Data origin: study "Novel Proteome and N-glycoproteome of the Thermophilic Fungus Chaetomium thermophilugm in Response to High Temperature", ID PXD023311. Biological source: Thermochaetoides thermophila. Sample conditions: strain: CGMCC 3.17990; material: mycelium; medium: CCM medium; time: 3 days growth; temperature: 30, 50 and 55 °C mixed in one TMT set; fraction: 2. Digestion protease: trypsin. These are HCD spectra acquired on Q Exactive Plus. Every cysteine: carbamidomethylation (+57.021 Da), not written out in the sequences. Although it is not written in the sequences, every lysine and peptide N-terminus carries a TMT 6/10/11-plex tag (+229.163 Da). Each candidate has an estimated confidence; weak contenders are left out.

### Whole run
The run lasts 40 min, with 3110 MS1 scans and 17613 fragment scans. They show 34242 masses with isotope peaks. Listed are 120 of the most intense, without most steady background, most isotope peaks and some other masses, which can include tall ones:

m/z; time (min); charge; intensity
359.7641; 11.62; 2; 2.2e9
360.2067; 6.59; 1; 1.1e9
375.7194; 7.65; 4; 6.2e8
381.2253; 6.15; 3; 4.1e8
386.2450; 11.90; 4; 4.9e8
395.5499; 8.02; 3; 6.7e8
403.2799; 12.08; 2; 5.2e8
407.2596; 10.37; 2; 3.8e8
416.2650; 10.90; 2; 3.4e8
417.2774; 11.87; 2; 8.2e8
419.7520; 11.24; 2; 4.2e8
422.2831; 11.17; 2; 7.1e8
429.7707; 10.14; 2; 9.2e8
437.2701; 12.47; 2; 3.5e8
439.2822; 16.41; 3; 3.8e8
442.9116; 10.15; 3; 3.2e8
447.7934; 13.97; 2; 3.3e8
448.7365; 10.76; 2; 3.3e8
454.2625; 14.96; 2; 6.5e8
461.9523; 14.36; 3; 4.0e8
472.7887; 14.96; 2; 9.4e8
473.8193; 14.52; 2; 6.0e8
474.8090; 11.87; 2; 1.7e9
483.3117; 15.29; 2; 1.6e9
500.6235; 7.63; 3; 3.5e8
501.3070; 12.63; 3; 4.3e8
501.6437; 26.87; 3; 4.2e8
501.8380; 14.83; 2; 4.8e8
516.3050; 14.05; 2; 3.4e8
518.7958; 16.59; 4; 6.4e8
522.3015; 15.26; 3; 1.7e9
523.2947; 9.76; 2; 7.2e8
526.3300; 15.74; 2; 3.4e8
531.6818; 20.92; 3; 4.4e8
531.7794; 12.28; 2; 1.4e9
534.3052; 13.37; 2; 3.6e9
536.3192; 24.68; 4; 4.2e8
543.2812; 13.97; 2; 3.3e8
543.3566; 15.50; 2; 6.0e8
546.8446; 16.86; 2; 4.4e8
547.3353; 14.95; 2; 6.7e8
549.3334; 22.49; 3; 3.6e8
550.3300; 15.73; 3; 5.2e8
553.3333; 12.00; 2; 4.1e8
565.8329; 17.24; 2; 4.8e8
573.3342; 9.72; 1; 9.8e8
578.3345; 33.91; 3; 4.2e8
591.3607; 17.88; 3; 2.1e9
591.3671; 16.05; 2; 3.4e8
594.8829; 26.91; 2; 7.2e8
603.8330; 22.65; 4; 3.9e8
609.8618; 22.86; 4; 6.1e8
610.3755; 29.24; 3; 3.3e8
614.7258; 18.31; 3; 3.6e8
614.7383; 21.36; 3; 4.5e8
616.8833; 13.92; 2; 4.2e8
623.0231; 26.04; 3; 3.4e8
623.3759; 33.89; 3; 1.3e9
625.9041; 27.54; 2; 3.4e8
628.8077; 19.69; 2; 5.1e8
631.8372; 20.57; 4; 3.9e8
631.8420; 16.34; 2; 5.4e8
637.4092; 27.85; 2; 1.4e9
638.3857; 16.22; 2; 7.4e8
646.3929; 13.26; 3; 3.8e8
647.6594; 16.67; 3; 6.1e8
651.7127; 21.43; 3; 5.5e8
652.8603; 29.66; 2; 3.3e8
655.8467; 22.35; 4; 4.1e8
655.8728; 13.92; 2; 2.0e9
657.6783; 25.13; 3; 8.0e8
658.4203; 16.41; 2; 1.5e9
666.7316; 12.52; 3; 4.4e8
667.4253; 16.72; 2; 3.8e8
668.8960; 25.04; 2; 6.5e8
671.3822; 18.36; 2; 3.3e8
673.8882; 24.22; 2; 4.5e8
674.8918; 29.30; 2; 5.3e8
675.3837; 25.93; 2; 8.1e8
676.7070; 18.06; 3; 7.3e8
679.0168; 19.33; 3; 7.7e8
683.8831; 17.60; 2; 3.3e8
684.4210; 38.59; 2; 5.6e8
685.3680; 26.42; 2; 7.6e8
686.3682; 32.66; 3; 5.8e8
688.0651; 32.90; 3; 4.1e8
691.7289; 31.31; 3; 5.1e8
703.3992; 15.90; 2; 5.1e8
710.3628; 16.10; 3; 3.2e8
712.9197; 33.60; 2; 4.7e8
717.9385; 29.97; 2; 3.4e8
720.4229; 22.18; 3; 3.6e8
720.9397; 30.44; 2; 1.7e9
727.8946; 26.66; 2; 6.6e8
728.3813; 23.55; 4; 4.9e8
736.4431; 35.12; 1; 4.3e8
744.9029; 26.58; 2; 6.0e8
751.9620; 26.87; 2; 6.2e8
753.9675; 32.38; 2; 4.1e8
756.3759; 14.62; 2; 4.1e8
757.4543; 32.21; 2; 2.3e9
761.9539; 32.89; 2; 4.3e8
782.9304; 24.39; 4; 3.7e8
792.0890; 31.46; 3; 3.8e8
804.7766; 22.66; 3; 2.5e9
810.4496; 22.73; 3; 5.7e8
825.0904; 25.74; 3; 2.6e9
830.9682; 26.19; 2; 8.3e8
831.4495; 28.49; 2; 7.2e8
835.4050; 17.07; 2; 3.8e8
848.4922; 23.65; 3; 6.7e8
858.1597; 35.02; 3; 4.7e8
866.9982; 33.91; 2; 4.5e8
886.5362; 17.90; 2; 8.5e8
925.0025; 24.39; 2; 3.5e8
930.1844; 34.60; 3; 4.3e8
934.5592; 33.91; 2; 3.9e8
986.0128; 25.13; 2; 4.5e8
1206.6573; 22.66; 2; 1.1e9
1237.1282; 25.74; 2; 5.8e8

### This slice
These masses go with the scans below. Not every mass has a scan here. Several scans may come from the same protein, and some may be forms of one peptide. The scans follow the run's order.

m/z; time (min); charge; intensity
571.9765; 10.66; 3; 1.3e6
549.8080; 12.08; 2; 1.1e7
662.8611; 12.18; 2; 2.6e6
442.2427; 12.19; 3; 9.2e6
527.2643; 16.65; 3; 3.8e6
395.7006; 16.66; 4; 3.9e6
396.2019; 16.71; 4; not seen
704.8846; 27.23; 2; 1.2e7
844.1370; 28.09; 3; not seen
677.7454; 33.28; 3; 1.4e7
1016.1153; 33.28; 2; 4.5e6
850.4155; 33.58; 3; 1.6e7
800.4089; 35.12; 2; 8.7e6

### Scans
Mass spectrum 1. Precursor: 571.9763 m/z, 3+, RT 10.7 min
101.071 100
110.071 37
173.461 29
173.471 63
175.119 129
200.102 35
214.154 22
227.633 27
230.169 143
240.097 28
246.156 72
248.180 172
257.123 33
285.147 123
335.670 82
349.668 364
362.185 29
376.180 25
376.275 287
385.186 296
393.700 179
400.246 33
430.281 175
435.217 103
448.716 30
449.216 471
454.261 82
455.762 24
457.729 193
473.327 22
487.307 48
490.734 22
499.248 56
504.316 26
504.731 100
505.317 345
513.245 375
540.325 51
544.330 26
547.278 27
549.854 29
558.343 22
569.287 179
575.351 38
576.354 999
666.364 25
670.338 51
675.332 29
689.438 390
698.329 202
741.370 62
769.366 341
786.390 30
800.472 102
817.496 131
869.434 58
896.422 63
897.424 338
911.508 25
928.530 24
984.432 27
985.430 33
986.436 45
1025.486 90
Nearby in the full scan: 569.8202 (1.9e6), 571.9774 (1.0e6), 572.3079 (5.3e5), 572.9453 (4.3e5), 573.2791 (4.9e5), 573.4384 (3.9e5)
Annotation:
* 376.275 = y1
* 505.317 = y2
* 576.354 = y3
* 689.438 = y4
* 817.496 = y5
* 454.261 = b2
* 227.633 = b2++
* 569.287 = b3
* 285.147 = b3++
* 698.329 = b4
* 349.668 = b4++
* 769.366 = b5
* 385.186 = b5++
* 897.424 = b6
* 449.216 = b6++
* 1025.486 = b7
* 513.245 = b7++
* 487.307 = y2-H2O
* 558.343 = y3-H2O
* 800.472 = y5-NH3
* 400.246 = y5-H2O++
* 928.530 = y6-NH3
* 376.180 = b5-H2O++
* 504.731 = b7-NH3++
* 670.338 = a4
* 741.370 = a5
* 869.434 = a6
* 200.102 = internal AQ
* 257.123 = internal QQ
* 101.071 = Imm-Q
* 110.071 = Imm-H
* 230.169 = cleaved tag
Likeliest peptide: SHDEAQQIAEK - secure, 99%
From: Putative sister chromatid cohesion protein (CTHT_0022910, G0S4I1, Chaetomium thermophilum)

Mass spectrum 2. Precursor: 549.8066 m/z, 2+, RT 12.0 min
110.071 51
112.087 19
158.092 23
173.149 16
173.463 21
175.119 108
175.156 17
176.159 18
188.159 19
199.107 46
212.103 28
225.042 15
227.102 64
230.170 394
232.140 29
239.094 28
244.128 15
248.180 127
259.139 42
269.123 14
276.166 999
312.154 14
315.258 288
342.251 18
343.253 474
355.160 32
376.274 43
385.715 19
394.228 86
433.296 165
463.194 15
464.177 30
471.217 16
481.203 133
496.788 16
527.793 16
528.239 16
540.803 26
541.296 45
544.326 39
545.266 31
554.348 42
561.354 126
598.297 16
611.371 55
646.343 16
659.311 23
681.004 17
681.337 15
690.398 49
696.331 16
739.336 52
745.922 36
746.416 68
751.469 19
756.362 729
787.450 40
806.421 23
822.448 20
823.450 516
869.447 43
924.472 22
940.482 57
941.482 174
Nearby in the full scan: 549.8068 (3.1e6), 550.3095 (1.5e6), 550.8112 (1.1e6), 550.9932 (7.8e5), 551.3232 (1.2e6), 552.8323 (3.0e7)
Annotation:
* 175.119 = y1
* 276.166 = y2
* 545.266 = y5
* 659.311 = y6
* 756.362 = y7
* 343.253 = b1
* 554.348 = b3
* 611.371 = b4
* 823.450 = b6
* 158.092 = y1-NH3
* 259.139 = y2-NH3
* 471.217 = y4-NH3
* 528.239 = y5-NH3
* 739.336 = y7-NH3
* 806.421 = b6-NH3
* 315.258 = a1
* 540.803 = precursor-H2O++
* 541.296 = precursor-NH3++
* 212.103 = internal PN
* 269.123 = internal PNG
* 481.203 = internal PNGPD
* 112.087 = Imm-R-NH3
* 230.170 = cleaved tag
Likeliest peptide: IPNGPDTR - secure, 99%
From: Deacetylase-like protein (CTHT_0024250, G0S5B8, Chaetomium thermophilum)

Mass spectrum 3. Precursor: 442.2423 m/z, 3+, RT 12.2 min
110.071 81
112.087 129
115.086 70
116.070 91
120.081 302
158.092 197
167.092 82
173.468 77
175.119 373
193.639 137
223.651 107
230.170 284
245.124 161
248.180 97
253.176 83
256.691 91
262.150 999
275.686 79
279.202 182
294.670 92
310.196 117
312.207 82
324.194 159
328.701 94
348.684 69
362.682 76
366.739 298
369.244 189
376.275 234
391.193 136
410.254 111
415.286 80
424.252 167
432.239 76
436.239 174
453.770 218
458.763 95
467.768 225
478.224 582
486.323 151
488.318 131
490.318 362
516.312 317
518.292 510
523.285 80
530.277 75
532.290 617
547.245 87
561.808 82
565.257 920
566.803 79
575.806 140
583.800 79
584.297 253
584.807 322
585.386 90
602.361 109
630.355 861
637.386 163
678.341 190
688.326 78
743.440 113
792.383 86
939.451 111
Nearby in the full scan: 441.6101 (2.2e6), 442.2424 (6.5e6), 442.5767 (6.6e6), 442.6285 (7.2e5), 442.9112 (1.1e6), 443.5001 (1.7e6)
Annotation:
* 175.119 = y1
* 262.150 = y2
* 391.193 = y3
* 478.224 = y4
* 565.257 = y5
* 678.341 = y6
* 792.383 = y7
* 939.451 = y8
* 193.639 = b1++
* 324.194 = b3++
* 424.252 = b5++
* 467.768 = b6++
* 532.290 = b7++
* 575.806 = b8++
* 158.092 = y1-NH3
* 245.124 = y2-NH3
* 547.245 = y5-H2O
* 516.312 = b2-NH3
* 630.355 = b3-NH3
* 743.440 = b4-NH3
* 458.763 = b6-H2O++
* 523.285 = b7-H2O++
* 566.803 = b8-H2O++
* 436.239 = precursor-H2O+++
* 112.087 = Imm-R-NH3
* 120.081 = Imm-F
* 230.170 = cleaved tag
Likeliest peptide: RFNLSSESR - secure, 99%
From: Alpha-aminoadipate reductase (CTHT_0055440, G0SC05, Chaetomium thermophilum)

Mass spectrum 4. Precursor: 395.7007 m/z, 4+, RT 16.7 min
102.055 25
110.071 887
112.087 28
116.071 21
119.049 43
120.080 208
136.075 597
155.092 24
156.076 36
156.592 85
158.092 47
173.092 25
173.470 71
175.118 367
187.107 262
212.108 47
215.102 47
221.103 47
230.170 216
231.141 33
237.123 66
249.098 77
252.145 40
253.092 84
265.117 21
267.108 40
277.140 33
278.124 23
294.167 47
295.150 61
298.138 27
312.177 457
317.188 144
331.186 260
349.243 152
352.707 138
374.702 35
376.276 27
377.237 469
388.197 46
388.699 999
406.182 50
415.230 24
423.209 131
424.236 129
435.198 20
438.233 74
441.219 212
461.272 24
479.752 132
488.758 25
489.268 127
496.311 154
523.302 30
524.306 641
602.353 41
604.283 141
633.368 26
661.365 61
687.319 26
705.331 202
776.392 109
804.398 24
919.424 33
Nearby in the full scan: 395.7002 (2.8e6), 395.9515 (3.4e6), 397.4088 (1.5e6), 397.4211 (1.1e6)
Annotation:
* 175.118 = y1
* 312.177 = y2
* 156.592 = y2++
* 441.219 = y3
* 604.283 = y4
* 705.331 = y5
* 804.398 = y6
* 919.424 = y7
* 377.237 = b1
* 524.306 = b2
* 661.365 = b3
* 331.186 = b3++
* 776.392 = b4
* 388.699 = b4++
* 438.233 = b5++
* 488.758 = b6++
* 158.092 = y1-NH3
* 294.167 = y2-H2O
* 295.150 = y2-NH3
* 423.209 = y3-H2O
* 212.108 = y3-H2O++
* 687.319 = y5-H2O
* 479.752 = b6-H2O++
* 349.243 = a1
* 496.311 = a2
* 633.368 = a3
* 187.107 = internal DV-CO
* 215.102 = internal DV
* 237.123 = internal TY-CO
* 249.098 = internal EH-H2O
* 253.092 = internal HD
* 265.117 = internal TY
* 267.108 = internal EH
* 102.055 = Imm-E
* 110.071 = Imm-H
* 112.087 = Imm-R-NH3
* 120.080 = Imm-F
* 136.075 = Imm-Y
* 230.170 = cleaved tag
Likeliest peptide: FFHDVTYEHR - secure, 99%
From: RHO1 GDP-GTP exchange protein 1-like protein (CTHT_0008080, G0RZY6, Chaetomium thermophilum)

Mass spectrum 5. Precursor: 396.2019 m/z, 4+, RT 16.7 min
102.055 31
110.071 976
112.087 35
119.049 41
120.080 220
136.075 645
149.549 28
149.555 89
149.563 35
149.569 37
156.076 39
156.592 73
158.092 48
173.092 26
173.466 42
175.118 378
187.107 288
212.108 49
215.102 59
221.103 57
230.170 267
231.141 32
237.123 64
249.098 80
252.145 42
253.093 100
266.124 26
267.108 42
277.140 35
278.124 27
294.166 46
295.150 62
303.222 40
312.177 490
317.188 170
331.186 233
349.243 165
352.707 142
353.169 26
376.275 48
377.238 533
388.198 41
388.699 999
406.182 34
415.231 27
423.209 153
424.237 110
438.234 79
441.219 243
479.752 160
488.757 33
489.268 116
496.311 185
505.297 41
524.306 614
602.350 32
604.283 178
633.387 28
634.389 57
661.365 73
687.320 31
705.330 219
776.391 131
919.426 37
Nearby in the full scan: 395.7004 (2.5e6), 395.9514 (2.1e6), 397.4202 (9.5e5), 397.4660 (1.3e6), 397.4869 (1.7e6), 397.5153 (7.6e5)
Annotation:
* 175.118 = y1
* 312.177 = y2
* 156.592 = y2++
* 441.219 = y3
* 604.283 = y4
* 705.330 = y5
* 353.169 = y5++
* 919.426 = y7
* 377.238 = b1
* 524.306 = b2
* 661.365 = b3
* 331.186 = b3++
* 776.391 = b4
* 388.699 = b4++
* 438.234 = b5++
* 488.757 = b6++
* 158.092 = y1-NH3
* 294.166 = y2-H2O
* 295.150 = y2-NH3
* 423.209 = y3-H2O
* 212.108 = y3-H2O++
* 687.320 = y5-H2O
* 479.752 = b6-H2O++
* 349.243 = a1
* 496.311 = a2
* 187.107 = internal DV-CO
* 215.102 = internal DV
* 249.098 = internal EH-H2O
* 253.093 = internal HD
* 267.108 = internal EH
* 102.055 = Imm-E
* 110.071 = Imm-H
* 112.087 = Imm-R-NH3
* 120.080 = Imm-F
* 136.075 = Imm-Y
* 230.170 = cleaved tag
Likeliest peptide: FFHDVTYEHR via the M+2 peak - secure, 99%
From: RHO1 GDP-GTP exchange protein 1-like protein (CTHT_0008080, G0RZY6, Chaetomium thermophilum)

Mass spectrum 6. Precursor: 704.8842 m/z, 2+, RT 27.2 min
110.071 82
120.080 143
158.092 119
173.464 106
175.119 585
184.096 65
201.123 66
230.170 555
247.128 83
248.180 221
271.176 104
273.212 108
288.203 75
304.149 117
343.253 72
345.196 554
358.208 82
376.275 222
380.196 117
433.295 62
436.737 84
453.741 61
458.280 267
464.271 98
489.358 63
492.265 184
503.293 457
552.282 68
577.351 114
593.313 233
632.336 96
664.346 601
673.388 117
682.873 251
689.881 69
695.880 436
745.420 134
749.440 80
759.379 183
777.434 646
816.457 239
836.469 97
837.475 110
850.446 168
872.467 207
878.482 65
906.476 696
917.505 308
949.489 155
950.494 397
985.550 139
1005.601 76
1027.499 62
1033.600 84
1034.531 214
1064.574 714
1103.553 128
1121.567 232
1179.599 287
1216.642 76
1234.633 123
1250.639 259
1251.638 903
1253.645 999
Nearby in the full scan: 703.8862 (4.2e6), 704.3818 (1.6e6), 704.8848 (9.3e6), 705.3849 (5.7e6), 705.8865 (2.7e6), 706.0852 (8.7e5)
Annotation:
* 175.119 = y1
* 288.203 = y2
* 503.293 = y4
* 632.336 = y5
* 745.420 = y6
* 816.457 = y7
* 917.505 = y8
* 1064.574 = y9
* 345.196 = b1
* 492.265 = b2
* 593.313 = b3
* 664.346 = b4
* 777.434 = b5
* 906.476 = b6
* 1034.531 = b7
* 1121.567 = b8
* 158.092 = y1-NH3
* 271.176 = y2-NH3
* 358.208 = y3-NH3
* 1103.553 = b8-H2O
* 1216.642 = b9-H2O
* 464.271 = a2
* 749.440 = a5
* 878.482 = a6
* 695.880 = precursor-H2O++
* 201.123 = internal SL
* 120.080 = Imm-F
* 230.170 = cleaved tag
Likeliest peptide: DFTALEQSLR - secure, 99%
From: Transmembrane GTPase-like protein (CTHT_0026580, G0S6K9, Chaetomium thermophilum)

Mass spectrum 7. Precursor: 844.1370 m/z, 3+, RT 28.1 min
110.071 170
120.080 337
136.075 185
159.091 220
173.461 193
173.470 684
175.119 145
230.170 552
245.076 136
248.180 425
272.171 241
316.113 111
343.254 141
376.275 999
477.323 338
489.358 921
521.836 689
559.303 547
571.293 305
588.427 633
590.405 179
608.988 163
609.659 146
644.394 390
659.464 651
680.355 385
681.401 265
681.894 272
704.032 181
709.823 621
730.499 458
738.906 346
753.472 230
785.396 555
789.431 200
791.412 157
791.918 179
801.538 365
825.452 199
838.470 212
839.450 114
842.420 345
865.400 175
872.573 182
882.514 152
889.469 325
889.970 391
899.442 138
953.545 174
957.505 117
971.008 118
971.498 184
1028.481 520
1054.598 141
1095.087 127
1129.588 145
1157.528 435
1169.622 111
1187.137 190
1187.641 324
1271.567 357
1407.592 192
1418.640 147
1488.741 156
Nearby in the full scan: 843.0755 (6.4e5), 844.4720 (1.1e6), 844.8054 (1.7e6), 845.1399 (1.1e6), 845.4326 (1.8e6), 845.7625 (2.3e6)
Annotation:
* 376.275 = y1
* 477.323 = y2
* 590.405 = y3
* 753.472 = y4
* 882.514 = y5
* 953.545 = y6
* 1054.598 = y7
* 1169.622 = y8
* 1488.741 = y11
* 343.254 = b1
* 521.836 = b5++
* 681.401 = b8++
* 738.906 = b9++
* 789.431 = b10++
* 889.469 = b12++
* 971.008 = b13++
* 838.470 = precursor-NH3+++
* 120.080 = Imm-F
* 136.075 = Imm-Y
* 230.170 = cleaved tag
* 889.970 = b12++ iso1
Likeliest peptide: LNKIDGFDDTAEYLTK - secure, 99%
From: Vacuolar protein sorting-associated protein 54 (CTHT_0028560, G0S7R6, Chaetomium thermophilum)

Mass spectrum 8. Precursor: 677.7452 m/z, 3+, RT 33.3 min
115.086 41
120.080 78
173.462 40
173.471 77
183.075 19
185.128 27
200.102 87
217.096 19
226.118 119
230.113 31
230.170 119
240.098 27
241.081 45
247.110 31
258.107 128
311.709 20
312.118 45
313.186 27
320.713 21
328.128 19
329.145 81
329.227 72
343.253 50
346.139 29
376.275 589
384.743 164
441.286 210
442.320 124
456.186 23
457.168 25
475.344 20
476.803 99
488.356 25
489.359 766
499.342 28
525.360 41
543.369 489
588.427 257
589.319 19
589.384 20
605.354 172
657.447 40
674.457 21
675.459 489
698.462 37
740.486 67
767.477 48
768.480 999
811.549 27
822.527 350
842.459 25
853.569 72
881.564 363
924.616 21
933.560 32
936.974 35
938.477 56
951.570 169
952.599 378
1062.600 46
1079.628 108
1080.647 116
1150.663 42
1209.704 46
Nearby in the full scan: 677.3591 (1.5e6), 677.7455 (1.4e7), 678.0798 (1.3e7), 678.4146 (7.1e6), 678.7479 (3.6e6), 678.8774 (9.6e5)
Annotation:
* 376.275 = y1
* 489.359 = y2
* 588.427 = y3
* 675.459 = y4
* 822.527 = y5
* 951.570 = y6
* 1079.628 = y7
* 1150.663 = y8
* 343.253 = b1
* 442.320 = b2
* 543.369 = b3
* 768.480 = b5
* 881.564 = b6
* 952.599 = b7
* 1209.704 = b9
* 657.447 = y4-H2O
* 329.227 = y4-H2O++
* 933.560 = y6-H2O
* 1062.600 = y7-NH3
* 525.360 = b3-H2O
* 740.486 = a5
* 853.569 = a6
* 185.128 = internal IA
* 200.102 = internal AQ
* 226.118 = internal PQ
* 230.113 = internal QE-CO
* 240.098 = internal QE-H2O
* 258.107 = internal QE
* 313.186 = internal QIA
* 329.145 = internal AQE
* 120.080 = Imm-F
* 230.170 = cleaved tag
Likeliest peptide: LVTPQIAQEFSVLK - secure, 99%
From: Transmembrane GTPase-like protein (CTHT_0026580, G0S6K9, Chaetomium thermophilum)

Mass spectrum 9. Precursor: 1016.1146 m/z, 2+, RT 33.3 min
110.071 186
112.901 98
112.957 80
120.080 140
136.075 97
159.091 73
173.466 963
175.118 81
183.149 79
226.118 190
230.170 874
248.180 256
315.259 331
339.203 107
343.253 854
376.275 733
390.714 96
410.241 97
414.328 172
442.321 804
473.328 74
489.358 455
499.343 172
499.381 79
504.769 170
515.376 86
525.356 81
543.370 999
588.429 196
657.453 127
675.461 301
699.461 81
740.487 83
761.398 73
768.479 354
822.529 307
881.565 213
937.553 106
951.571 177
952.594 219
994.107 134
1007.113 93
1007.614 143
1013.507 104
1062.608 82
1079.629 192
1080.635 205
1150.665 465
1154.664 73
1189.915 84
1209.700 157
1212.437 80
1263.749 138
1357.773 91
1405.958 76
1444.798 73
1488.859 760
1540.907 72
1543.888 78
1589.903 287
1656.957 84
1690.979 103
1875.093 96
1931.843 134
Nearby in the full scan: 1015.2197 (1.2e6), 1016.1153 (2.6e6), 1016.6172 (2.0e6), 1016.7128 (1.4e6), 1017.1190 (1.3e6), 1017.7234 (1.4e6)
The same neutral mass as scan 8, at another charge and at about the same time. Shared peaks include that scan's y1, y2, y3, y4, y5, y6, y7 and y8.
Annotation:
* 376.275 = y1
* 489.358 = y2
* 588.429 = y3
* 675.461 = y4
* 822.529 = y5
* 951.571 = y6
* 1079.629 = y7
* 1150.665 = y8
* 1263.749 = y9
* 1488.859 = y11
* 1589.903 = y12
* 343.253 = b1
* 442.321 = b2
* 543.370 = b3
* 768.479 = b5
* 881.565 = b6
* 952.594 = b7
* 1209.700 = b9
* 657.453 = y4-H2O
* 1062.608 = y7-NH3
* 525.356 = b3-H2O
* 315.259 = a1
* 414.328 = a2
* 515.376 = a3
* 740.487 = a5
* 1007.113 = precursor-H2O++
* 226.118 = internal PQ
* 339.203 = internal PQI
* 410.241 = internal PQIA
* 120.080 = Imm-F
* 230.170 = cleaved tag
* 1007.614 = precursor-H2O++ iso1
* 1080.635 = y7 iso1
Likeliest peptide: LVTPQIAQEFSVLK - secure, 99%
From: Transmembrane GTPase-like protein (CTHT_0026580, G0S6K9, Chaetomium thermophilum)

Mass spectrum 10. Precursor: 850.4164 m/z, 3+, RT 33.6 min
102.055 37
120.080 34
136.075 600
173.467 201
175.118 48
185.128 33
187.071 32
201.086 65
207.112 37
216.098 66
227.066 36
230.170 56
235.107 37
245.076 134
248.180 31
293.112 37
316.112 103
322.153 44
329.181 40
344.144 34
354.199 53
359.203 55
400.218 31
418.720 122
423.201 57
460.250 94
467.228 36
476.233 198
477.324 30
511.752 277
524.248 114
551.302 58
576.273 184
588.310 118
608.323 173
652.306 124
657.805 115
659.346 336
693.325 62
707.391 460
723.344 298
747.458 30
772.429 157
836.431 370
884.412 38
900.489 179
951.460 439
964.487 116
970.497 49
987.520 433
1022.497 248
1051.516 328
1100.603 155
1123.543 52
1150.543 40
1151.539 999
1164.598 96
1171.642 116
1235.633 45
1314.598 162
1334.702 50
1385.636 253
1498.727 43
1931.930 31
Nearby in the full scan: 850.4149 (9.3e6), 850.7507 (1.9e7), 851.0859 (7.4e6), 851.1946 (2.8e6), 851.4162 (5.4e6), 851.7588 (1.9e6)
Annotation:
* 175.118 = y1
* 322.153 = y2
* 423.201 = y3
* 524.248 = y4
* 652.306 = y5
* 723.344 = y6
* 418.720 = y7++
* 964.487 = y8
* 1051.516 = y9
* 1164.598 = y10
* 1235.633 = y11
* 551.302 = b3
* 608.323 = b4
* 707.391 = b5
* 836.431 = b6
* 951.460 = b7
* 1022.497 = b8
* 1151.539 = b9
* 1314.598 = b10
* 1385.636 = b11
* 1498.727 = b12
* 359.203 = y3-CH4SO
* 460.250 = y4-CH4SO
* 588.310 = y5-CH4SO
* 659.346 = y6-CH4SO
* 772.429 = y7-CH4SO
* 900.489 = y8-CH4SO
* 987.520 = y9-CH4SO
* 1100.603 = y10-CH4SO
* 1171.642 = y11-CH4SO
* 1334.702 = y12-CH4SO
* 1123.543 = a9
* 185.128 = internal AI
* 187.071 = internal DA
* 201.086 = internal AE
* 207.112 = internal YA-CO
* 216.098 = internal SQ
* 227.066 = internal ED-H2O
* 235.107 = internal YA
* 245.076 = internal ED
* 293.112 = internal EY
* 316.112 = internal EDA
* 329.181 = internal ISQ
* 344.144 = internal VED
* 400.218 = internal AISQ
* 102.055 = Imm-E
* 136.075 = Imm-Y
* 230.170 = cleaved tag
Likeliest peptide: ASYGVEDAEYAISQLAQTTM[Oxidation]R - secure, 99%
From: Prohibitin-like protein (CTHT_0041710, G0SAB8, Chaetomium thermophilum)

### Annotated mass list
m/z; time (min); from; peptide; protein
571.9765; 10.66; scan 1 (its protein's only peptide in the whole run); SHDEAQQIAEK; Putative sister chromatid cohesion protein (G0S4I1) (rests on one peptide)
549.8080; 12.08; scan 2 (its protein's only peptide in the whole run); IPNGPDTR; Deacetylase-like protein (G0S5B8) (rests on one peptide)
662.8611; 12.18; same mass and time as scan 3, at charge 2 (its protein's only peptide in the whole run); RFNLSSESR; Alpha-aminoadipate reductase (G0SC05) (rests on one peptide)
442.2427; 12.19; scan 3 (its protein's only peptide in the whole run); RFNLSSESR; Alpha-aminoadipate reductase (G0SC05) (rests on one peptide)
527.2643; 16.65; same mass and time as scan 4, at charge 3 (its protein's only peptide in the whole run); FFHDVTYEHR; RHO1 GDP-GTP exchange protein 1-like protein (G0RZY6) (rests on one peptide)
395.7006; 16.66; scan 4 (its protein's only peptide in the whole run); FFHDVTYEHR; RHO1 GDP-GTP exchange protein 1-like protein (G0RZY6) (rests on one peptide)
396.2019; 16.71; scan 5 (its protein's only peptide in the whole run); FFHDVTYEHR via the M+2 peak; RHO1 GDP-GTP exchange protein 1-like protein (G0RZY6) (rests on one peptide)
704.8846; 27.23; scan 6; DFTALEQSLR; Transmembrane GTPase-like protein (G0S6K9)
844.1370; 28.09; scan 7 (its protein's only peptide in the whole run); LNKIDGFDDTAEYLTK; Vacuolar protein sorting-associated protein 54 (G0S7R6) (rests on one peptide)
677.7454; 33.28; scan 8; LVTPQIAQEFSVLK; Transmembrane GTPase-like protein (G0S6K9)
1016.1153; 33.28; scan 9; LVTPQIAQEFSVLK; Transmembrane GTPase-like protein (G0S6K9)
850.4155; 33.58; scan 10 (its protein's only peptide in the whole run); ASYGVEDAEYAISQLAQTTM[Oxidation]R; Prohibitin-like protein (G0SAB8) (rests on one peptide)
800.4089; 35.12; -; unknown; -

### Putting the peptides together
- Scans 6, 8 and 9: 2 peptides of Transmembrane GTPase-like protein (CTHT_0026580, G0S6K9, Chaetomium thermophilum). These scans cover residues 243-256 and 561-570 of its 938 residues.